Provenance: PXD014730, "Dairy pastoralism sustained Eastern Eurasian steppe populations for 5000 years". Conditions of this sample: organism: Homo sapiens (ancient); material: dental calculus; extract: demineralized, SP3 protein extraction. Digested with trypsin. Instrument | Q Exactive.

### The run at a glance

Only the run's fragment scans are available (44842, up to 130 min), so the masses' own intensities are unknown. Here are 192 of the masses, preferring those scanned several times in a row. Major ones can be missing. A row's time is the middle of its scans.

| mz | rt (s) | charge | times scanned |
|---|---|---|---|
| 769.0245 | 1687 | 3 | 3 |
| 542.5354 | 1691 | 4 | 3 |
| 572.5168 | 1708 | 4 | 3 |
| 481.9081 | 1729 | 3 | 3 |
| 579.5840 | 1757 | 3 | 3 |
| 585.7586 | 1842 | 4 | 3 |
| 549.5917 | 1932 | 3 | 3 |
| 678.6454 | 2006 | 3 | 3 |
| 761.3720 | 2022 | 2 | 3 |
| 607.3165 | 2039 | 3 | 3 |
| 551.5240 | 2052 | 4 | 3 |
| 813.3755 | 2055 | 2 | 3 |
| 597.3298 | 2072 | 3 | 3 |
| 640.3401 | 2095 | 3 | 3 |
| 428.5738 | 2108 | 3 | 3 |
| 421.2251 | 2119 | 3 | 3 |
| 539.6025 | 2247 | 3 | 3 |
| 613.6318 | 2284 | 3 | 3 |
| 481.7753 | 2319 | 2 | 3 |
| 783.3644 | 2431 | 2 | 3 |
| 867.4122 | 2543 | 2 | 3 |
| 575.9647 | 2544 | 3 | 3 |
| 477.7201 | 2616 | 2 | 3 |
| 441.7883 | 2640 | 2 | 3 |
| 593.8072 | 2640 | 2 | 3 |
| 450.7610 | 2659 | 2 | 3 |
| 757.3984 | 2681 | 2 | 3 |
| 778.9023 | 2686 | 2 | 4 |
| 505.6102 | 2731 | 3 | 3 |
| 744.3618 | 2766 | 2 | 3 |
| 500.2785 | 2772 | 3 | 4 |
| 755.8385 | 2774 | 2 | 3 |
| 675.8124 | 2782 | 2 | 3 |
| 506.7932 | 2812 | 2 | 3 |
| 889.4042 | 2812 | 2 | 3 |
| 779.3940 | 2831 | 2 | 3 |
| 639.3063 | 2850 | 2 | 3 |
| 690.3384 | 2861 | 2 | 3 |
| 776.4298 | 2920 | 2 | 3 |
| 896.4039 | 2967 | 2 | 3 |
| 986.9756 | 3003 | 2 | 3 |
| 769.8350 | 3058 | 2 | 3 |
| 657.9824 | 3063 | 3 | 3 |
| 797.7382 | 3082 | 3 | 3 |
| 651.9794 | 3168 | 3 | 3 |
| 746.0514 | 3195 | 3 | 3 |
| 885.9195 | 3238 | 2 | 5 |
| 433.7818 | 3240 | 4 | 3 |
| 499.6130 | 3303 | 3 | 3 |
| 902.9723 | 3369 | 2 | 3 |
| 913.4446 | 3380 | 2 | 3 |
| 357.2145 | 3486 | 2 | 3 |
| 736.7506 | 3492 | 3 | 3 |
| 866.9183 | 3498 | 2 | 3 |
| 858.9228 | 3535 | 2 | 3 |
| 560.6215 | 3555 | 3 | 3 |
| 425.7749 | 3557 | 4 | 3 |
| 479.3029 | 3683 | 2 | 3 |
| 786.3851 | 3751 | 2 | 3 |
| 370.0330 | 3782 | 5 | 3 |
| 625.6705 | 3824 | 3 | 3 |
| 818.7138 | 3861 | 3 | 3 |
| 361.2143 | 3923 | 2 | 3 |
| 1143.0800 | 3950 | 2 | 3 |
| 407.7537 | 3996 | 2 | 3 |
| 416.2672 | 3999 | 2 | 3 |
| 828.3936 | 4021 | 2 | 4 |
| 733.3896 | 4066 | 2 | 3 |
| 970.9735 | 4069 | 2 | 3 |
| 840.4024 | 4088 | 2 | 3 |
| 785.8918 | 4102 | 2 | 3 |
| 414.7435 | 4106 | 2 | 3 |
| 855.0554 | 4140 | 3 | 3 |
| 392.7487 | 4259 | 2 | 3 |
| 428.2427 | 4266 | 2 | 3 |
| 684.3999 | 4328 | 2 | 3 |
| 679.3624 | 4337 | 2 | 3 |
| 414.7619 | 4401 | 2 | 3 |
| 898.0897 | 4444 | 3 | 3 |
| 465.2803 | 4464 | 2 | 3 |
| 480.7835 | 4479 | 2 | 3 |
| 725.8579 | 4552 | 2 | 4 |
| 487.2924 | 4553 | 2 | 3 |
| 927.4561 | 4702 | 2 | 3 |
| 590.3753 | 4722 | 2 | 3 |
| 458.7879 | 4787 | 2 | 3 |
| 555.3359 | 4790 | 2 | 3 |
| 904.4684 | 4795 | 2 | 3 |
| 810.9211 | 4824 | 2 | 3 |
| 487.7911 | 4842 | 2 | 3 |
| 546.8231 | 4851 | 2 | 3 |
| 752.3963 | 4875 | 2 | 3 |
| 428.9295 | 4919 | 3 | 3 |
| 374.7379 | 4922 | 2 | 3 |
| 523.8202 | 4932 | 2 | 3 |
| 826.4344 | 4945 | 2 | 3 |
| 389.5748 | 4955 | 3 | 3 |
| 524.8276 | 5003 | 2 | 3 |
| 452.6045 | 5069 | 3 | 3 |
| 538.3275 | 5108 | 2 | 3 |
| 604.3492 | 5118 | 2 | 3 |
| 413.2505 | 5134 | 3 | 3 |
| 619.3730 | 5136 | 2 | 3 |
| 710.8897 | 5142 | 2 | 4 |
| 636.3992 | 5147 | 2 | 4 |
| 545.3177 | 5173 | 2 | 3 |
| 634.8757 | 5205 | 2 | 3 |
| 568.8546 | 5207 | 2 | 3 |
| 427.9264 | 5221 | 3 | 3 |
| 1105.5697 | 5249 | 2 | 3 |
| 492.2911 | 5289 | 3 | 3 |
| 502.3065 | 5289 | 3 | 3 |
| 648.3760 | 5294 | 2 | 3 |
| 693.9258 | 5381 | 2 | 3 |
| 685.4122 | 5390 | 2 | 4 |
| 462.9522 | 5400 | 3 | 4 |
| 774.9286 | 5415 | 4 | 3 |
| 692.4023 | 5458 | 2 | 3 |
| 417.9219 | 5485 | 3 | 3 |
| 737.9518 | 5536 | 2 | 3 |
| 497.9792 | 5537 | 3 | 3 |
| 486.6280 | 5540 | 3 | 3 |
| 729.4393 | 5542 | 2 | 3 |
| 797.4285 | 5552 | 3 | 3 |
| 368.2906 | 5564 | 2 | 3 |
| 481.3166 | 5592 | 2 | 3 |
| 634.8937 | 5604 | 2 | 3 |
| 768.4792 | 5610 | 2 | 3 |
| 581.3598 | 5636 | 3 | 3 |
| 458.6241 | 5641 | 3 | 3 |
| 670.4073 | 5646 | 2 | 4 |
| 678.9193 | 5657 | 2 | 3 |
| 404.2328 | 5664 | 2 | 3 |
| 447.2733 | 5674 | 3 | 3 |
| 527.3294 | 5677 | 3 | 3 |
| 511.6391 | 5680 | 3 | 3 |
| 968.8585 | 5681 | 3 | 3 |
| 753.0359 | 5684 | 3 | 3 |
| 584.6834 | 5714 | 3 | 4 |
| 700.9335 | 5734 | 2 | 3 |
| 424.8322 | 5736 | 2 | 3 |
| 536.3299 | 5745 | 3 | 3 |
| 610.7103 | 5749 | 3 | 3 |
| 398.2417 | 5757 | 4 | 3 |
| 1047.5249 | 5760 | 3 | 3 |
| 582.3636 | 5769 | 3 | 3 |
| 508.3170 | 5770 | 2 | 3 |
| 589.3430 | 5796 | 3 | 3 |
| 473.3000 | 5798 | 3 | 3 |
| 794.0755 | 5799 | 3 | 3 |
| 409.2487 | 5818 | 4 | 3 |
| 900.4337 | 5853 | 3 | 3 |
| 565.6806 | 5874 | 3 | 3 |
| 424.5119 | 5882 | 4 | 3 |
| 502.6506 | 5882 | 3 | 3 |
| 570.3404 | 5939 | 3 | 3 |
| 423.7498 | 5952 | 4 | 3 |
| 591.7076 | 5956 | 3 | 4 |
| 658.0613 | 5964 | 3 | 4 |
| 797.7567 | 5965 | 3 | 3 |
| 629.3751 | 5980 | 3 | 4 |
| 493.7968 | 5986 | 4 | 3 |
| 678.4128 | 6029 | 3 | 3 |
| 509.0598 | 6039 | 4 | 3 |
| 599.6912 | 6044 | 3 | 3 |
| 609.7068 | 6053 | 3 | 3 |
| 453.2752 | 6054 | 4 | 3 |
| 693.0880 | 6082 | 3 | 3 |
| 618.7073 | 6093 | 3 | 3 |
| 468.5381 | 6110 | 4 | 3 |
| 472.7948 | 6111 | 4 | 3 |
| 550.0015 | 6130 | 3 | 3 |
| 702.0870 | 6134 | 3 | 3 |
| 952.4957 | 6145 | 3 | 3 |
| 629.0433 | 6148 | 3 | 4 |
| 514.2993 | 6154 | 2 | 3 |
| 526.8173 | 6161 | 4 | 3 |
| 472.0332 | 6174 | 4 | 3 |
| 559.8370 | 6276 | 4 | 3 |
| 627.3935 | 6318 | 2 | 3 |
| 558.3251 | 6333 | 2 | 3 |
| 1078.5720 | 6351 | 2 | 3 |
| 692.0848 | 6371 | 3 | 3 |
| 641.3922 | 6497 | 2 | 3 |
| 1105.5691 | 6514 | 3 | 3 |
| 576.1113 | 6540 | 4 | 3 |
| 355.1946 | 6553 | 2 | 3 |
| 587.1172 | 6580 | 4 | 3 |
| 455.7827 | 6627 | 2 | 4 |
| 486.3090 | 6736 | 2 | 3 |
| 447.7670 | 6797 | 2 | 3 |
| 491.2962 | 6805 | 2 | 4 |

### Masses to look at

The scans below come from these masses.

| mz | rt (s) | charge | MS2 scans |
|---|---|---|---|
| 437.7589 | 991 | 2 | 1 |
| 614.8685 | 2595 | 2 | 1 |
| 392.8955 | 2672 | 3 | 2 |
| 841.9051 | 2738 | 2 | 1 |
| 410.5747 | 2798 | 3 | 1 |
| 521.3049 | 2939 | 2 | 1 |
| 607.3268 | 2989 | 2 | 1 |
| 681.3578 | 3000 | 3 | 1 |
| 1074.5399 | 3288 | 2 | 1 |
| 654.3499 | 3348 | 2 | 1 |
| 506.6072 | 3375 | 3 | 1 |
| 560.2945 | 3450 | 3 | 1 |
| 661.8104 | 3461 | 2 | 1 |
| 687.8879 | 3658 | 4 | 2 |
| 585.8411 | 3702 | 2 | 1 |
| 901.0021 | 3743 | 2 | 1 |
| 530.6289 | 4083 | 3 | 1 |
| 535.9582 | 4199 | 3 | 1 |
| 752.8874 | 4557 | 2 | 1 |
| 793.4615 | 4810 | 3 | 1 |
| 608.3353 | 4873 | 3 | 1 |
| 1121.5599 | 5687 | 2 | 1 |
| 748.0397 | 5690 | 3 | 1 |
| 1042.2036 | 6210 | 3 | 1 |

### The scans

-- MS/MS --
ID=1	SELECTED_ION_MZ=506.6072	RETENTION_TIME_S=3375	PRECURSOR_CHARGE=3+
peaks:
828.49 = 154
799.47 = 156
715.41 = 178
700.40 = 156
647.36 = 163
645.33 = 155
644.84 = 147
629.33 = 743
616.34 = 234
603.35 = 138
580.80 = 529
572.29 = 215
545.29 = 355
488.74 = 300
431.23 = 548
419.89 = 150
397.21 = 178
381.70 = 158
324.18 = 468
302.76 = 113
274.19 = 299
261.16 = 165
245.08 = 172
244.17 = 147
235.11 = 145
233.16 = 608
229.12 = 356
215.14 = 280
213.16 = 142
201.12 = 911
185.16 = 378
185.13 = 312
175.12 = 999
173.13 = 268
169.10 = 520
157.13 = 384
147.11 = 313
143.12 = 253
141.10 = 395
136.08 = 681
Ion assignments: 175.12 (y1 +R); 647.36 (y6); 324.18 (y6++); 381.70 (y7++ +N(deam)); 431.23 (y8++ +V); 488.74 (y9++ +D); 545.29 (y10++ +I); 580.80 (y11++ +A); 629.33 (y12++ +P); 419.89 (y12+++); 261.16 (b2 +IF); 572.29 (y11-NH3++); 233.16 (a2); 141.10 (int. PA-CO); 157.13 (int. AI-CO); 169.10 (int. PA); 185.13 (int. AI); 201.12 (int. ID-CO); 229.12 (int. ID); 397.21 (int. PAID)
Rank 1: IFPAIDVN(deam)ASGTRR, firm, 99%

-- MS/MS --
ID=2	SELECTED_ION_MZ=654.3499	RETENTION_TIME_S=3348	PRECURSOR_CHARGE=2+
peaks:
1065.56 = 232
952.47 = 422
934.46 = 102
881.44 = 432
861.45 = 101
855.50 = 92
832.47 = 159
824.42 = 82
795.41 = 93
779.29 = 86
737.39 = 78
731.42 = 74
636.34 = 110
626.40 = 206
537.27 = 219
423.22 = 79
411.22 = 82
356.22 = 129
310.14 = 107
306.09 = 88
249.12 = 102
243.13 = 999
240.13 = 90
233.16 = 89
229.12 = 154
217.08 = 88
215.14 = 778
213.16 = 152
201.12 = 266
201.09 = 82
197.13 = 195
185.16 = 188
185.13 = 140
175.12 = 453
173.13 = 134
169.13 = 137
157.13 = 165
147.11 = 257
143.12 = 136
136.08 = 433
Ion assignments: 147.11 (y1 +K); 310.14 (y2 +M(diox)); 423.22 (y3 +L); 537.27 (y4 +N); 636.34 (y5 +V); 737.39 (y6 +T); 824.42 (y7 +S); 881.44 (y8 +G); 952.47 (y9 +A); 1065.56 (y10 +L); 243.13 (b2 +LE); 356.22 (b3 +L); 934.46 (y9-H2O); 215.14 (a2); 157.13 (int. LA-CO); 173.13 (int. TV-CO); 185.13 (int. LA); 201.12 (int. TV)
Rank 1: LELAGSTVNLM(diox)K, good, 90%

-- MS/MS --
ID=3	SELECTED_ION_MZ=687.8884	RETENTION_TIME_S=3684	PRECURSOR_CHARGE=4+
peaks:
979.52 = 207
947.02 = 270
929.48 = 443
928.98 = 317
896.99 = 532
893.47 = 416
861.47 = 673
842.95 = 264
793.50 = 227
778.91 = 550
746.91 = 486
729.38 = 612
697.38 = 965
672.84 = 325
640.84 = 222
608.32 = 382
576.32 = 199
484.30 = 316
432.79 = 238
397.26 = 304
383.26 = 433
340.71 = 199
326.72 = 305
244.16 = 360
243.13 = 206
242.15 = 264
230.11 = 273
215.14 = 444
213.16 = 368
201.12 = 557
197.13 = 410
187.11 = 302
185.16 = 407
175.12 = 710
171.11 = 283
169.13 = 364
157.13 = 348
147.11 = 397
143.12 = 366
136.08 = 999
Ion assignments: 175.12 (y1 +R); 608.32 (y10++); 672.84 (y11++ +E); 729.38 (y12++ +L); 778.91 (y13++ +V); 842.95 (y14++ +Q); 893.47 (y15++ +T); 928.98 (y16++ +A); 484.30 (b4); 340.71 (b6++ +PV); 793.50 (b7 +I); 397.26 (b7++); 576.32 (y10-CH4SO++); 640.84 (y11-CH4SO++); 697.38 (y12-CH4SO++); 746.91 (y13-CH4SO++); 861.47 (y15-CH4SO++); 896.99 (y16-CH4SO++); 929.48 (y16++ iso1)
Rank 1: RQAKPVIVATQVLESM(ox)IQNPRPTR, good, 90%

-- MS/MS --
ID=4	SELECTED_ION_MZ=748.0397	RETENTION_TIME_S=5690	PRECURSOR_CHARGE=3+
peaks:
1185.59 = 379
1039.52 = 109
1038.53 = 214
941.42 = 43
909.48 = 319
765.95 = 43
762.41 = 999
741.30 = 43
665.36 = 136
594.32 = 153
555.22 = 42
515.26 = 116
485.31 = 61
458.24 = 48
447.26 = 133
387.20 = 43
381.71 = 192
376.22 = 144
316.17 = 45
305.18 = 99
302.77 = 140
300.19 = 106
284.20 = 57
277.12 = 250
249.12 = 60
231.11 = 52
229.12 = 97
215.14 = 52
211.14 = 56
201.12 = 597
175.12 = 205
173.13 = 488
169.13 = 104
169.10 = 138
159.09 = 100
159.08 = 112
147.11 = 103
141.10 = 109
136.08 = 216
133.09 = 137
Ion assignments: 147.11 (y1 +K); 305.18 (y3 +GT); 376.22 (y4 +A); 447.26 (y5 +A); 594.32 (y6 +F); 665.36 (y7 +A); 762.41 (y8 +P); 381.71 (y8++); 909.48 (y9 +F); 1038.53 (y10 +E); 1185.59 (y11 +F); 201.12 (b2 +TV); 300.19 (b3 +V); 941.42 (b9-NH3); 173.13 (a2); 141.10 (int. PA-CO); 159.08 (int. GT); 169.10 (int. PA); 249.12 (int. FE-CO); 277.12 (int. FE); 316.17 (int. FPA); 387.20 (int. PAFA); 458.24 (int. PAFAA); 515.26 (int. PAFAAG); 159.09 (Imm-W)
Rank 1: TVVWNGPM(ox)GVFEFPAFAAGTK, good, 95%

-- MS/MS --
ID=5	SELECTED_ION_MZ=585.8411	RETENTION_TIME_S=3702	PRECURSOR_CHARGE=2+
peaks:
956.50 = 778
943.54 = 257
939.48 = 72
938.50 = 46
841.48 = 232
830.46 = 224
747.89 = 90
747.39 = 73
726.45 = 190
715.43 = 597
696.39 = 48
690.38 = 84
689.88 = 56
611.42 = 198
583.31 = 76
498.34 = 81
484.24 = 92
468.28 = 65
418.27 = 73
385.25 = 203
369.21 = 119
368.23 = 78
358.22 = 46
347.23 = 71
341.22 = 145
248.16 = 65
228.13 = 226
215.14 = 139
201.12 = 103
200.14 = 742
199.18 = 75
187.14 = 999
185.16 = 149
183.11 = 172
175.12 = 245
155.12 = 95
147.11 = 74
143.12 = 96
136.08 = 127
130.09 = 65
Ion assignments: 147.11 (y1 +K); 248.16 (y2 +T); 347.23 (y3 +V); 418.27 (y4 +A); 715.43 (y7 +PSL); 358.22 (y7++); 830.46 (y8 +D); 943.54 (y9 +L); 228.13 (b2 +NL); 341.22 (b3 +L); 130.09 (y1-NH3); 200.14 (a2); 369.21 (int. PSLA); 468.28 (int. PSLAV)
Rank 1: NLLDPSLAVTK, firm, 99%
Probable co-eluting peptide: TIDNDIIPIR (2+, m/z 585.33): 175.12 (y1); 215.14 (b2); 385.25 (y3); 498.34 (y4); 611.42 (y5); 726.45 (y6)

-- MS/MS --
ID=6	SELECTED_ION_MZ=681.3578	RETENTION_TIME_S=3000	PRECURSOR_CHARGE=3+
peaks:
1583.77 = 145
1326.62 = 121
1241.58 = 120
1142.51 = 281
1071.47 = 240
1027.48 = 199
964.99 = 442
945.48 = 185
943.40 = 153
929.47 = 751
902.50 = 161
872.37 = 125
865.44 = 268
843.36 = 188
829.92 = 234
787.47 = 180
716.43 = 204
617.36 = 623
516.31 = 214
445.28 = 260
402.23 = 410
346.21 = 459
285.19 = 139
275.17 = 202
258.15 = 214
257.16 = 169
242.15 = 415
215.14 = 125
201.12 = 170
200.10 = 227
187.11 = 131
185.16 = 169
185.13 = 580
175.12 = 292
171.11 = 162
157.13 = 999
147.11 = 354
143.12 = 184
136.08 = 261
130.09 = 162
Ion assignments: 147.11 (y1 +K); 275.17 (y2 +Q); 346.21 (y3 +A); 445.28 (y4 +V); 516.31 (y5 +A); 617.36 (y6 +T); 716.43 (y7 +V); 787.47 (y8 +A); 902.50 (y9 +D); 829.92 (y16++); 865.44 (y17++ +A); 929.47 (y19++ +GA); 964.99 (y20++ +A); 185.13 (b2 +LA); 242.15 (b3 +G); 1027.48 (b11); 1326.62 (b14 +LDA); 130.09 (y1-NH3); 257.16 (y2-H2O); 258.15 (y2-NH3); 157.13 (a2); 143.12 (int. AV-CO); 171.11 (int. AV); 200.10 (int. AQ); 201.12 (int. VT)
Rank 1: LAGAAAERGDDLDAVTAVAQK, firm, 99%

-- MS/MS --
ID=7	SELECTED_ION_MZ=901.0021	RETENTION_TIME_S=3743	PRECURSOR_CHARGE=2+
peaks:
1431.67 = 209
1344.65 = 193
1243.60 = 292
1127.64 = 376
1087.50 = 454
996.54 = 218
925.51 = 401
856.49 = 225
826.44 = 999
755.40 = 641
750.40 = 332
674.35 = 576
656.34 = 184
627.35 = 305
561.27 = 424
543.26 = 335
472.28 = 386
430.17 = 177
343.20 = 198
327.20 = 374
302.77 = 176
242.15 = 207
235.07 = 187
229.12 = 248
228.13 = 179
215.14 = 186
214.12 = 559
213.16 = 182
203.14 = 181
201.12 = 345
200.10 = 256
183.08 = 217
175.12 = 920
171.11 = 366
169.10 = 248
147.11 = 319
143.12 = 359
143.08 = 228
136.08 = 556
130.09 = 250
Ion assignments: 203.14 (y2 +AL); 1127.64 (y12); 143.08 (b2 +AA); 214.12 (b3 +A); 327.20 (b4 +L); 561.27 (b6 +SM(ox)); 674.35 (b7 +I); 750.40 (b16++); 543.26 (b6-H2O); 656.34 (b7-H2O); 826.44 (b18-H2O++); 200.10 (int. GAA); 242.15 (int. AVA); 343.20 (int. AALS)
Rank 1: AAALSM(ox)IPTKTGAAQAVAL, good, 90%

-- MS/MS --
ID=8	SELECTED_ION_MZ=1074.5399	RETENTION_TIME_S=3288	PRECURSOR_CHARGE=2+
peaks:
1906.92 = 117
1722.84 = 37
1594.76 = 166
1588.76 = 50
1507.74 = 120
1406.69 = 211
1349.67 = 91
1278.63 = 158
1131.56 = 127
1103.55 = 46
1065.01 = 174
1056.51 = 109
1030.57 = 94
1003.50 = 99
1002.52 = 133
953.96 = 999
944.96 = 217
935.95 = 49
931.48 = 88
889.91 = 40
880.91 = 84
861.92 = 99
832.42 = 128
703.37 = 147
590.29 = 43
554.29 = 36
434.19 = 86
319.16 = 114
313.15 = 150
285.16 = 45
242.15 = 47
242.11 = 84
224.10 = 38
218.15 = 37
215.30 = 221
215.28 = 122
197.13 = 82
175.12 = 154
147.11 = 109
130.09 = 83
Ion assignments: 147.11 (y1 +K); 319.16 (y3 +GD); 434.19 (y4 +D); 590.29 (y5 +R); 703.37 (y6 +L); 832.42 (y7 +E); 931.48 (y8 +V); 1002.52 (y9 +A); 1131.56 (y10 +E); 1278.63 (y11 +F); 1349.67 (y12 +A); 1406.69 (y13 +G); 1507.74 (y14 +T); 1594.76 (y15 +S); 1722.84 (y17 +GA); 861.92 (y17++); 1906.92 (y19 +PS); 953.96 (y19++); 1003.50 (y20++ +V); 242.15 (b3 +AAV); 554.29 (b7); 130.09 (y1-NH3); 944.96 (y19-H2O++); 197.13 (int. VP); 224.10 (int. PSG-H2O); 242.11 (int. PSG); 313.15 (int. PSGA)
Rank 1: AAVPSGASTGAFEAVELRDGDK, firm, 99%

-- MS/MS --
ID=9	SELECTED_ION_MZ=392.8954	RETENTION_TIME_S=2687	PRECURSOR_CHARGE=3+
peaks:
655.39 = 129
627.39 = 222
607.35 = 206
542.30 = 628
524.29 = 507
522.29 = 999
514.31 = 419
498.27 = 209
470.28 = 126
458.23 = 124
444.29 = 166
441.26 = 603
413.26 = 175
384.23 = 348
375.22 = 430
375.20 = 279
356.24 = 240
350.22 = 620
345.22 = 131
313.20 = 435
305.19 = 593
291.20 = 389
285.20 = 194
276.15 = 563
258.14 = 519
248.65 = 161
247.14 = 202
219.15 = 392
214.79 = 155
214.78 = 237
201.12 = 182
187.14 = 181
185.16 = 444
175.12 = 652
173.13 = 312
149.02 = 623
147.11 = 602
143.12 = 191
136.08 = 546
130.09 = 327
Ion assignments: 147.11 (y1 +K); 276.15 (y2 +E); 375.22 (y3 +V); 522.29 (y4 +F); 313.20 (b3 +RGV); 384.23 (b4 +A); 441.26 (b5 +G); 542.30 (b6 +T); 655.39 (b7 +I); 130.09 (y1-NH3); 258.14 (y2-H2O); 524.29 (b6-H2O); 285.20 (a3); 356.24 (a4); 413.26 (a5); 514.31 (a6); 627.39 (a7); 219.15 (int. FV-CO); 247.14 (int. FV)
Rank 1: RGVAGTIFVEK, firm, 99%

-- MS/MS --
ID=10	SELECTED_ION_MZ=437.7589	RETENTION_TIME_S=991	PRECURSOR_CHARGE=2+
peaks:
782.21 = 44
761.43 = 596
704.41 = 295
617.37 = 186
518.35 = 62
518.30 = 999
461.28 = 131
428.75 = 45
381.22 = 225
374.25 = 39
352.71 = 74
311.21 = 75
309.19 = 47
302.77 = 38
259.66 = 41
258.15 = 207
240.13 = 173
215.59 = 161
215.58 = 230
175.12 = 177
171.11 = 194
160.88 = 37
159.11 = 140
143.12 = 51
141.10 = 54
Ion assignments: 175.12 (y1 +R); 374.25 (y3 +AK); 461.28 (y4 +S); 518.30 (y5 +G); 259.66 (y5++); 617.37 (y6 +V); 309.19 (y6++); 704.41 (y7 +S); 352.71 (y7++); 761.43 (y8 +G); 381.22 (y8++); 171.11 (b2 +LG); 258.15 (b3 +S); 240.13 (b3-H2O); 143.12 (a2); 428.75 (precursor-H2O++)
Rank 1: LGSVGSAKR, firm, 98%

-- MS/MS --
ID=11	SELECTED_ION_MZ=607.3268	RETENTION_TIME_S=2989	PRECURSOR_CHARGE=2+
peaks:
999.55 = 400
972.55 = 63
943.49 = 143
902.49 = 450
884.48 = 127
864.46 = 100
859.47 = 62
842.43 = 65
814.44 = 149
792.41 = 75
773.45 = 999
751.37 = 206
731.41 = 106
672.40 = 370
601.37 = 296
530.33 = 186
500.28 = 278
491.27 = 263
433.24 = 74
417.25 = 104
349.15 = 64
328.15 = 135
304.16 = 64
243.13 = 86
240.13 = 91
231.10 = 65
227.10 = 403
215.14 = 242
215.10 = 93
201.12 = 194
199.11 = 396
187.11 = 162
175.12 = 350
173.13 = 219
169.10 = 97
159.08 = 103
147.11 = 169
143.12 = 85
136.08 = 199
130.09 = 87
Ion assignments: 175.12 (y1 +R); 304.16 (y2 +E); 417.25 (y3 +I); 530.33 (y4 +L); 601.37 (y5 +A); 672.40 (y6 +A); 773.45 (y7 +T); 902.49 (y8 +E); 999.55 (y9 +P); 500.28 (y9++); 215.10 (b2 +VD); 884.48 (y8-H2O); 491.27 (y9-H2O++); 187.11 (a2); 199.11 (int. PE-CO); 215.14 (int. IE-CO); 227.10 (int. PE); 231.10 (int. ET); 243.13 (int. IE); 328.15 (int. PET)
Rank 1: VDPETAALIER, firm, 99%

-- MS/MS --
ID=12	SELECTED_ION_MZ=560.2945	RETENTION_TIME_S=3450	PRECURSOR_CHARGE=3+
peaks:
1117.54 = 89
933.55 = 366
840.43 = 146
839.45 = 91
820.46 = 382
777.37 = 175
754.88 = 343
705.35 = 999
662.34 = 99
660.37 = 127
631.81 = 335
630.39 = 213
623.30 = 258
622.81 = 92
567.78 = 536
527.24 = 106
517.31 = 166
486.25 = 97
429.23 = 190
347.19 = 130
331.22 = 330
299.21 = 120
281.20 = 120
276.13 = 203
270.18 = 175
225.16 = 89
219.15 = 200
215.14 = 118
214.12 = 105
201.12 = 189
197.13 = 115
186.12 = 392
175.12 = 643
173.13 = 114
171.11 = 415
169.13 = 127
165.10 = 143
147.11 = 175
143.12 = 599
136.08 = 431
Ion assignments: 175.12 (y1 +R); 331.22 (y2 +R); 429.23 (y7++); 486.25 (y8++ +N); 567.78 (y9++ +Y); 631.81 (y10++ +Q); 705.35 (y11++ +F); 754.88 (y12++ +V); 171.11 (b2 +GL); 270.18 (b3 +V); 839.45 (y7-H2O); 840.43 (y7-NH3); 1117.54 (y9-NH3); 622.81 (y10-H2O++); 623.30 (y10-NH3++); 143.12 (a2); 169.13 (int. PV-CO); 173.13 (int. VT-CO); 197.13 (int. PV); 201.12 (int. VT); 276.13 (int. FQ); 527.24 (int. PVTND); 136.08 (Imm-Y)
Rank 1: GLVFQYNPVTNDRR, firm, 99%

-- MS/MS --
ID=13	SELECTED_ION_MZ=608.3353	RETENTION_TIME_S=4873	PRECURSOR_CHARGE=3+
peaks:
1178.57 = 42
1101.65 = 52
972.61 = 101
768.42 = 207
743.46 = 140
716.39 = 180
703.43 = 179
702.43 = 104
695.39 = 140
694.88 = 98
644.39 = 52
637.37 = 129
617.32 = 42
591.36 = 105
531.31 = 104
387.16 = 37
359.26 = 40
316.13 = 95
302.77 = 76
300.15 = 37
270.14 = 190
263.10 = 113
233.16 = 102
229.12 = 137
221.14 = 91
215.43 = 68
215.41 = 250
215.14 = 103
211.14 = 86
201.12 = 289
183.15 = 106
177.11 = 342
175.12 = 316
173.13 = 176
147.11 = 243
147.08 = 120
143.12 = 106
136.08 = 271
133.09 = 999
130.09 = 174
Ion assignments: 147.11 (y1 +K); 359.26 (y3 +LV); 531.31 (y5 +GD); 644.39 (y6 +I); 743.46 (y7 +V); 972.61 (y9 +TK); 1101.65 (y10 +E); 637.37 (y12++ +AT); 694.88 (y13++ +D); 768.42 (y14++ +F); 130.09 (y1-NH3); 270.14 (b3-H2O); 147.08 (a2); 695.39 (y13++ iso1)
Rank 1: SSIFDATETKVIGDLVK, firm, 99%

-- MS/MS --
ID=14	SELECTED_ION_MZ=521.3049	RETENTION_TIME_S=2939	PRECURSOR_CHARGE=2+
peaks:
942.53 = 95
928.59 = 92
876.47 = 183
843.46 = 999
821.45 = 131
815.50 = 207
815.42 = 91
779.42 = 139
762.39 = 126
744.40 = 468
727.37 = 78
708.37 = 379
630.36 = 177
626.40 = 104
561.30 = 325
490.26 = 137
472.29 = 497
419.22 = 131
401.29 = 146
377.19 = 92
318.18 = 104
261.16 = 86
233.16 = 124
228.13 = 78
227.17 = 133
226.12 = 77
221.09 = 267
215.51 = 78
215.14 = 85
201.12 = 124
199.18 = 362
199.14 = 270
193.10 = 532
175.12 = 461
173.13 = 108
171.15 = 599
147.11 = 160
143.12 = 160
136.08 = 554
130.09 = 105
Ion assignments: 175.12 (y1 +R); 401.29 (y3 +LL); 630.36 (y5 +ND); 744.40 (y6 +N); 843.46 (y7 +V); 942.53 (y8 +V); 199.14 (b2 +VV); 727.37 (y6-NH3); 171.15 (a2)
Rank 1: VVVNNDLLR, good, 95%

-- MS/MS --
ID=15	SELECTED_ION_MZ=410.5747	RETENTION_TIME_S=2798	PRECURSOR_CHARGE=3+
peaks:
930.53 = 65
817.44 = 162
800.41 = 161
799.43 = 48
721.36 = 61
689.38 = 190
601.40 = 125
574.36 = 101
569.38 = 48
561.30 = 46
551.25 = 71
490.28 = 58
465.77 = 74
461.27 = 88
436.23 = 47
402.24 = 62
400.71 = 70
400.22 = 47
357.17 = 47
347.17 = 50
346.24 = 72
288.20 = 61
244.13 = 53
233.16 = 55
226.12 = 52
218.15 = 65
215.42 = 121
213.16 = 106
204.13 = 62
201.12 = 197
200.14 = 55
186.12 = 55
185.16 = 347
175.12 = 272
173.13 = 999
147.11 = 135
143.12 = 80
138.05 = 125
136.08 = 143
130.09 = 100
Ion assignments: 147.11 (y1 +K); 218.15 (y2 +A); 346.24 (y3 +K); 461.27 (y4 +N(deam)); 574.36 (y5 +I); 689.38 (y6 +D); 817.44 (y7 +Q); 930.53 (y8 +L); 465.77 (y8++); 201.12 (b2 +SI); 130.09 (y1-NH3); 200.14 (y2-H2O); 799.43 (y7-H2O); 800.41 (y7-NH3); 400.22 (y7-H2O++); 400.71 (y7-NH3++); 173.13 (a2); 185.16 (int. IV-CO); 213.16 (int. IV); 244.13 (int. N(deam)K); 357.17 (int. LQD)
Rank 1: SIVLQDIN(deam)KAK, firm, 99%

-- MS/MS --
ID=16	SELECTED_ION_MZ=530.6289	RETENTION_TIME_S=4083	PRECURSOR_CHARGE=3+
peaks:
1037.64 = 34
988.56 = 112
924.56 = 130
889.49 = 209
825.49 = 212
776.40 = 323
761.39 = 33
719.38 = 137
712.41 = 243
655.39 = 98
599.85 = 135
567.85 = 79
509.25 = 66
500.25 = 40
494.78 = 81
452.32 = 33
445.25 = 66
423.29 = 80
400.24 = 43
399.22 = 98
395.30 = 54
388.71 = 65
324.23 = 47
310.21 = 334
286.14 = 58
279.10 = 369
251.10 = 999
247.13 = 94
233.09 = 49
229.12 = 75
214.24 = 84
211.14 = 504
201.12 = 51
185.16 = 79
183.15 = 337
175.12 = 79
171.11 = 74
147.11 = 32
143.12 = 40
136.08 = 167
Ion assignments: 147.11 (y1 +K); 719.38 (y6); 776.40 (y7 +G); 388.71 (y7++); 889.49 (y8 +L); 445.25 (y8++); 988.56 (y9 +V); 494.78 (y9++); 599.85 (y11++ +PL); 400.24 (y11+++); 279.10 (b2 +DY); 655.39 (y6-CH4SO); 712.41 (y7-CH4SO); 825.49 (y8-CH4SO); 924.56 (y9-CH4SO); 1037.64 (y10-CH4SO); 567.85 (y11-CH4SO++); 251.10 (a2); 143.12 (int. LG-CO); 171.11 (int. LG); 183.15 (int. LP-CO); 211.14 (int. LP); 310.21 (int. PLV); 324.23 (int. LPL); 423.29 (int. LPLV); 136.08 (Imm-Y)
Rank 1: DYLPLVLGPTAM(ox)RK, firm, 99%

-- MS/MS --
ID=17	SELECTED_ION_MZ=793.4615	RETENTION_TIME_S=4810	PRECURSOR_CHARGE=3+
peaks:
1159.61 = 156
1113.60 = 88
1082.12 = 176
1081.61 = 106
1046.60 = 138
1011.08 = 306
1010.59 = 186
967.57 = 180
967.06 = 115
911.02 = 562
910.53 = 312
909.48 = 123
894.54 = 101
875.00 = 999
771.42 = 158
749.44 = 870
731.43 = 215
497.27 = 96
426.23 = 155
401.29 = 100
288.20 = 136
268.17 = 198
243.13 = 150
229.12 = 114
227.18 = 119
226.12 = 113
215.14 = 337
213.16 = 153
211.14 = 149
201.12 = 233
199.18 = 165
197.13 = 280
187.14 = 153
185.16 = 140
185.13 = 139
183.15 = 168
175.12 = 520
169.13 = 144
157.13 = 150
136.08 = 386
Ion assignments: 175.12 (y1 +R); 288.20 (y2 +I); 401.29 (y3 +L); 894.54 (y8); 875.00 (y17++); 910.53 (y18++ +A); 967.06 (y19++ +L); 1010.59 (y20++ +S); 1081.61 (y22++ +AA); 215.14 (b2 +IT); 197.13 (b2-H2O); 268.17 (b3-H2O); 426.23 (b5-H2O); 187.14 (a2); 157.13 (int. LA-CO); 185.13 (int. LA); 199.18 (int. LI-CO); 201.12 (int. SL); 226.12 (int. APG); 227.18 (int. LI); 229.12 (int. LD); 911.02 (y18++ iso1); 967.57 (y19++ iso1); 1011.08 (y20++ iso1); 1082.12 (y22++ iso1)
Rank 1: ITAASLAPGATSATLRPPALDLIR selected as M+2, good, 90%

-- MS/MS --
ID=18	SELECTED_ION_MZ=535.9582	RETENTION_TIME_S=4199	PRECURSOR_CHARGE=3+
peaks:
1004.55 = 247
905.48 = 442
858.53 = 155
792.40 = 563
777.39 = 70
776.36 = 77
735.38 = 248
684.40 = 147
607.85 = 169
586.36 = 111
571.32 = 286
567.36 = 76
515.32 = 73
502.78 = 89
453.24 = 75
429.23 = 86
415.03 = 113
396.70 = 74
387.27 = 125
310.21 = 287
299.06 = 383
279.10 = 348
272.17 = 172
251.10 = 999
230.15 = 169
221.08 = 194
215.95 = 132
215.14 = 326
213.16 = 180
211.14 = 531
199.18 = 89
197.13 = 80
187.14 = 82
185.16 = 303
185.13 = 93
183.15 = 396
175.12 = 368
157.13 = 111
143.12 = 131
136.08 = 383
Ion assignments: 735.38 (y6); 792.40 (y7 +G); 396.70 (y7++); 905.48 (y8 +L); 453.24 (y8++); 1004.55 (y9 +V); 502.78 (y9++); 607.85 (y11++ +PL); 279.10 (b2 +DY); 251.10 (a2); 183.15 (int. LP-CO); 185.16 (int. LV-CO); 211.14 (int. LP); 213.16 (int. LV); 310.21 (int. PLV); 136.08 (Imm-Y)
Rank 1: DYLPLVLGPTAM(diox)RK, tentative, 40%

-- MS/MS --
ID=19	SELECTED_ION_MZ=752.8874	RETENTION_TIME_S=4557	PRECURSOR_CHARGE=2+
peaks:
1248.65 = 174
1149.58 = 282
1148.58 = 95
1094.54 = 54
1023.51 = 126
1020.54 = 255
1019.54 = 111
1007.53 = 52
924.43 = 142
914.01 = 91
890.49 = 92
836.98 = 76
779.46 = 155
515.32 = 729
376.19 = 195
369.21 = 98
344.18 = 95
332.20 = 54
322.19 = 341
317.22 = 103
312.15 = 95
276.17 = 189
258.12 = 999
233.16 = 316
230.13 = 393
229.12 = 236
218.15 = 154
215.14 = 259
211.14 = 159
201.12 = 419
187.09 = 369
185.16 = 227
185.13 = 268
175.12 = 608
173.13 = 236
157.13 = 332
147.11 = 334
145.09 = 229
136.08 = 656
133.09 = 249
Ion assignments: 147.11 (y1 +K); 218.15 (y2 +A); 317.22 (y3 +V); 515.32 (y5 +PT); 890.49 (y8 +DFI); 1019.54 (y9 +E); 1148.58 (y10 +E); 258.12 (b2 +AW); 201.12 (y2-NH3); 230.13 (a2); 369.21 (int. PTVA); 376.19 (int. DFI)
Rank 1: AWVEEDFIPTVAK, firm, 99%

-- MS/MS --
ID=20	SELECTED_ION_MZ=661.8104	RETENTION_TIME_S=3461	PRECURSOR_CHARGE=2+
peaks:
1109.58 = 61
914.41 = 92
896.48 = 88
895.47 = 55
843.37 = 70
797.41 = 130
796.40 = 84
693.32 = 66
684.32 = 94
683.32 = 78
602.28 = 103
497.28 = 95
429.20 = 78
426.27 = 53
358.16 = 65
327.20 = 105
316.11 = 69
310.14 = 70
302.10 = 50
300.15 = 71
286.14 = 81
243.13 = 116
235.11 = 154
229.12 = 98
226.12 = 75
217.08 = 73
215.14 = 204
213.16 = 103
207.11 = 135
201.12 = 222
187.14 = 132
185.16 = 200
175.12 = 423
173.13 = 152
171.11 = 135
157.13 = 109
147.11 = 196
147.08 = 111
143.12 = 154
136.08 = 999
Ion assignments: 147.08 (y2 +AG); 310.14 (y3 +Y); 243.13 (b2 +IE); 358.16 (b3 +D); 429.20 (b4 +A); 843.37 (b8); 914.41 (b9 +A); 215.14 (a2); 286.14 (int. DAV); 300.15 (int. DAL); 302.10 (int. GED); 316.11 (int. EDA); 136.08 (Imm-Y)
Rank 1: IEDALGEDAVYAG, good, 95%

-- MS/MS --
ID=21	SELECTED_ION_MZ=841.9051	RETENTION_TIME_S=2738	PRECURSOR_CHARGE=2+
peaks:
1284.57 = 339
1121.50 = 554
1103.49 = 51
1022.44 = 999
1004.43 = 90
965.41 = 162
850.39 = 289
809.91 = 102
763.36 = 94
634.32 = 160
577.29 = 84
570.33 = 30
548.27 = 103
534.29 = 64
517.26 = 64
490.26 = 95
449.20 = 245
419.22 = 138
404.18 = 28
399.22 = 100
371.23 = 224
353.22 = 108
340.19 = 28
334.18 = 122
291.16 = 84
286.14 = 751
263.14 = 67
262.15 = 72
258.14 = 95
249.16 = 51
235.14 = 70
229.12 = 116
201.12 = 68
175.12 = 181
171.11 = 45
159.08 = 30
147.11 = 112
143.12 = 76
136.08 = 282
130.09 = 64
Ion assignments: 147.11 (y1 +K); 291.16 (y3 +GS); 419.22 (y5 +GA); 490.26 (y6 +A); 577.29 (y7 +S); 634.32 (y8 +G); 763.36 (y9 +E); 850.39 (y10 +S); 965.41 (y11 +D); 1022.44 (y12 +G); 1121.50 (y13 +V); 1284.57 (y14 +Y); 229.12 (b2 +ID); 286.14 (b3 +G); 399.22 (b4 +L); 130.09 (y1-NH3); 1004.43 (y12-H2O); 1103.49 (y13-H2O); 201.12 (a2); 258.14 (a3); 371.23 (a4); 143.12 (int. GL-CO); 159.08 (int. SA); 171.11 (int. GL); 235.14 (int. YV-CO); 263.14 (int. YV); 334.18 (int. GLY); 449.20 (int. DGLY); 136.08 (Imm-Y)
Rank 1: IDGLYVGDSEGSAGAGSK, good, 90%

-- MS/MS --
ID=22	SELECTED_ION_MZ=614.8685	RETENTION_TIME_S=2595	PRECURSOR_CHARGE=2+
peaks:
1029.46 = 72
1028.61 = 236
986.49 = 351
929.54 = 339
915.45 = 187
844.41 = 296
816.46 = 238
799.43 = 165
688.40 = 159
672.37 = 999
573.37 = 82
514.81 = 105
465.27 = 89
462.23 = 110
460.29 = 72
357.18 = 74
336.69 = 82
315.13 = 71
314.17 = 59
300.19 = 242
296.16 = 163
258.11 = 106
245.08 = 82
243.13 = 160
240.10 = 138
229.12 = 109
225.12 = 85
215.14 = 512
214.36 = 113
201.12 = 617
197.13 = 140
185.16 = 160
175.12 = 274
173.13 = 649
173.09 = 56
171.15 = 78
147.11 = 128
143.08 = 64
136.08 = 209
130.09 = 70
Relative to scan 15, this peptide measures about 0.98 Da lighter. Shared peaks include scan 15's b2 and y1. Moved by the same mass: that scan's y4 to 460.29, y5 to 573.37, y6 to 688.40, y7 to 816.46, y8 to 929.54.
Ion assignments: 147.11 (y1 +K); 460.29 (y4 +NKA); 573.37 (y5 +I); 688.40 (y6 +D); 816.46 (y7 +Q); 929.54 (y8 +L); 465.27 (y8++); 1028.61 (y9 +V); 514.81 (y9++); 201.12 (b2 +SI); 300.19 (b3 +V); 130.09 (y1-NH3); 799.43 (y7-NH3); 173.13 (a2); 229.12 (int. DI); 357.18 (int. LQD)
Rank 1: SIVLQDINKAK, firm, 99%
Probable co-eluting peptide: EIAAGDPLGTER (2+, m/z 614.81): 175.12 (y1); 243.13 (b2); 314.17 (b3); 462.23 (y4); 672.37 (y6); 844.41 (y8); 915.45 (y9); 986.49 (y10)

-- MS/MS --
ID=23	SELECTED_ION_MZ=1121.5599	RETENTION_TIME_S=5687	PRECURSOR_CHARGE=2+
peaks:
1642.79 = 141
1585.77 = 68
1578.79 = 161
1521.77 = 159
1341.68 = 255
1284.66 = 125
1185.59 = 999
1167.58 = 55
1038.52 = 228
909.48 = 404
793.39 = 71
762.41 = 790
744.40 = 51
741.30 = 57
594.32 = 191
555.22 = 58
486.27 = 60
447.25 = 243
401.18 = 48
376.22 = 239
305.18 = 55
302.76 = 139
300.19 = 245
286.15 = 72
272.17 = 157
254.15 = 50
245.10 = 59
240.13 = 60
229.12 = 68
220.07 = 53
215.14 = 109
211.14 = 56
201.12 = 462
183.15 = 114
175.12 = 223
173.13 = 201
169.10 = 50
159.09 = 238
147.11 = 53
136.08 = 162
Same neutral mass as scan 4, at another charge and at about the same time. Recurring here: scan 4's y3, y4, y5, y6, y8, y9, y10 and y11.
Ion assignments: 147.11 (y1 +K); 305.18 (y3 +GT); 376.22 (y4 +A); 447.25 (y5 +A); 594.32 (y6 +F); 762.41 (y8 +PA); 909.48 (y9 +F); 1038.52 (y10 +E); 1185.59 (y11 +F); 1284.66 (y12 +V); 1341.68 (y13 +G); 1585.77 (y15 +PM(ox)); 793.39 (y15++); 1642.79 (y16 +G); 201.12 (b2 +TV); 300.19 (b3 +V); 486.27 (b4 +W); 744.40 (y8-H2O); 1167.58 (y11-H2O); 1521.77 (y15-CH4SO); 1578.79 (y16-CH4SO); 173.13 (a2); 169.10 (int. PA); 245.10 (int. PM(ox)); 286.15 (int. VW); 401.18 (int. PM(ox)GV); 159.09 (Imm-W)
Rank 1: TVVWNGPM(ox)GVFEFPAFAAGTK, firm, 99%

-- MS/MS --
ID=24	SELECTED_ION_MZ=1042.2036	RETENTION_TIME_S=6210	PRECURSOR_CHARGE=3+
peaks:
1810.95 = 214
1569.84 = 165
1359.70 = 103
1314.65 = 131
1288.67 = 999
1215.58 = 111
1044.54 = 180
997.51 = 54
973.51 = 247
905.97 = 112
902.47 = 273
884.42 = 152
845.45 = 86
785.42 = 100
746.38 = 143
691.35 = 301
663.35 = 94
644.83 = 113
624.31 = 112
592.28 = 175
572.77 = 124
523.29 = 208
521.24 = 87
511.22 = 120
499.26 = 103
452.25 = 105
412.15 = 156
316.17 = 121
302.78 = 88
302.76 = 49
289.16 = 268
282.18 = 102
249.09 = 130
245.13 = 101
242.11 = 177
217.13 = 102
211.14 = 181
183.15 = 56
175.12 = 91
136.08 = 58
Ion assignments: 175.12 (y1 +R); 289.16 (y2 +N); 746.38 (y6); 845.45 (y7 +V); 902.47 (y8 +G); 973.51 (y9 +A); 1044.54 (y10 +A); 1288.67 (y12 +PF); 644.83 (y12++); 1359.70 (y13 +A); 1569.84 (y15 +PL); 785.42 (y15++); 1810.95 (y18 +PGS); 905.97 (y18++); 249.09 (b2 +TM(ox)); 412.15 (b3 +Y); 511.22 (b4 +V); 624.31 (b5 +I); 884.42 (b7 +PY); 997.51 (b8 +L); 1215.58 (b10 +M(ox)A); 1314.65 (b11 +V); 183.15 (int. IP-CO); 211.14 (int. IP); 217.13 (int. PF-CO); 242.11 (int. PGS); 245.13 (int. PF); 282.18 (int. PLA); 316.17 (int. APF); 452.25 (int. PGSPL); 521.24 (int. PYLM(ox)); 523.29 (int. PGSPLA); 592.28 (int. PYLM(ox)A); 691.35 (int. PYLM(ox)AV); 136.08 (Imm-Y)
Rank 1: TM(ox)YVIPYLM(ox)AVPGSPLAPFAAGVQLTDNR, firm, 99%

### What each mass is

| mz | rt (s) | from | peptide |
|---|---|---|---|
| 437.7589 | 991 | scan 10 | LGSVGSAKR |
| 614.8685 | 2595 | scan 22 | SIVLQDINKAK |
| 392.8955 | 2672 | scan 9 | RGVAGTIFVEK |
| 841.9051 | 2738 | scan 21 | IDGLYVGDSEGSAGAGSK |
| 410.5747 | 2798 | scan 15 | SIVLQDIN(deam)KAK |
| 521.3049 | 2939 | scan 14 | VVVNNDLLR |
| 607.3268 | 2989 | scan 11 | VDPETAALIER |
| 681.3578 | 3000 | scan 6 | LAGAAAERGDDLDAVTAVAQK |
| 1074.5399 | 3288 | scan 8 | AAVPSGASTGAFEAVELRDGDK |
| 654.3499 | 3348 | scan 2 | LELAGSTVNLM(diox)K |
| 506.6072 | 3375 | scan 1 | IFPAIDVN(deam)ASGTRR |
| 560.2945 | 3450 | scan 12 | GLVFQYNPVTNDRR |
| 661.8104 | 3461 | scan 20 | IEDALGEDAVYAG |
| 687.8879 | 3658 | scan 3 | RQAKPVIVATQVLESM(ox)IQNPRPTR |
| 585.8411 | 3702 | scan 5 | NLLDPSLAVTK |
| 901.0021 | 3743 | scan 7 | AAALSM(ox)IPTKTGAAQAVAL |
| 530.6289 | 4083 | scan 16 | DYLPLVLGPTAM(ox)RK |
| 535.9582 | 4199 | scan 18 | DYLPLVLGPTAM(diox)RK (only a guess) |
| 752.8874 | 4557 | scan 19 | AWVEEDFIPTVAK |
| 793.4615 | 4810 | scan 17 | ITAASLAPGATSATLRPPALDLIR selected as M+2 |
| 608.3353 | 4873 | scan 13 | SSIFDATETKVIGDLVK |
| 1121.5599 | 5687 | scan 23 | TVVWNGPM(ox)GVFEFPAFAAGTK |
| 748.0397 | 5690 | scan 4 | TVVWNGPM(ox)GVFEFPAFAAGTK |
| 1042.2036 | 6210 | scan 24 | TM(ox)YVIPYLM(ox)AVPGSPLAPFAAGVQLTDNR |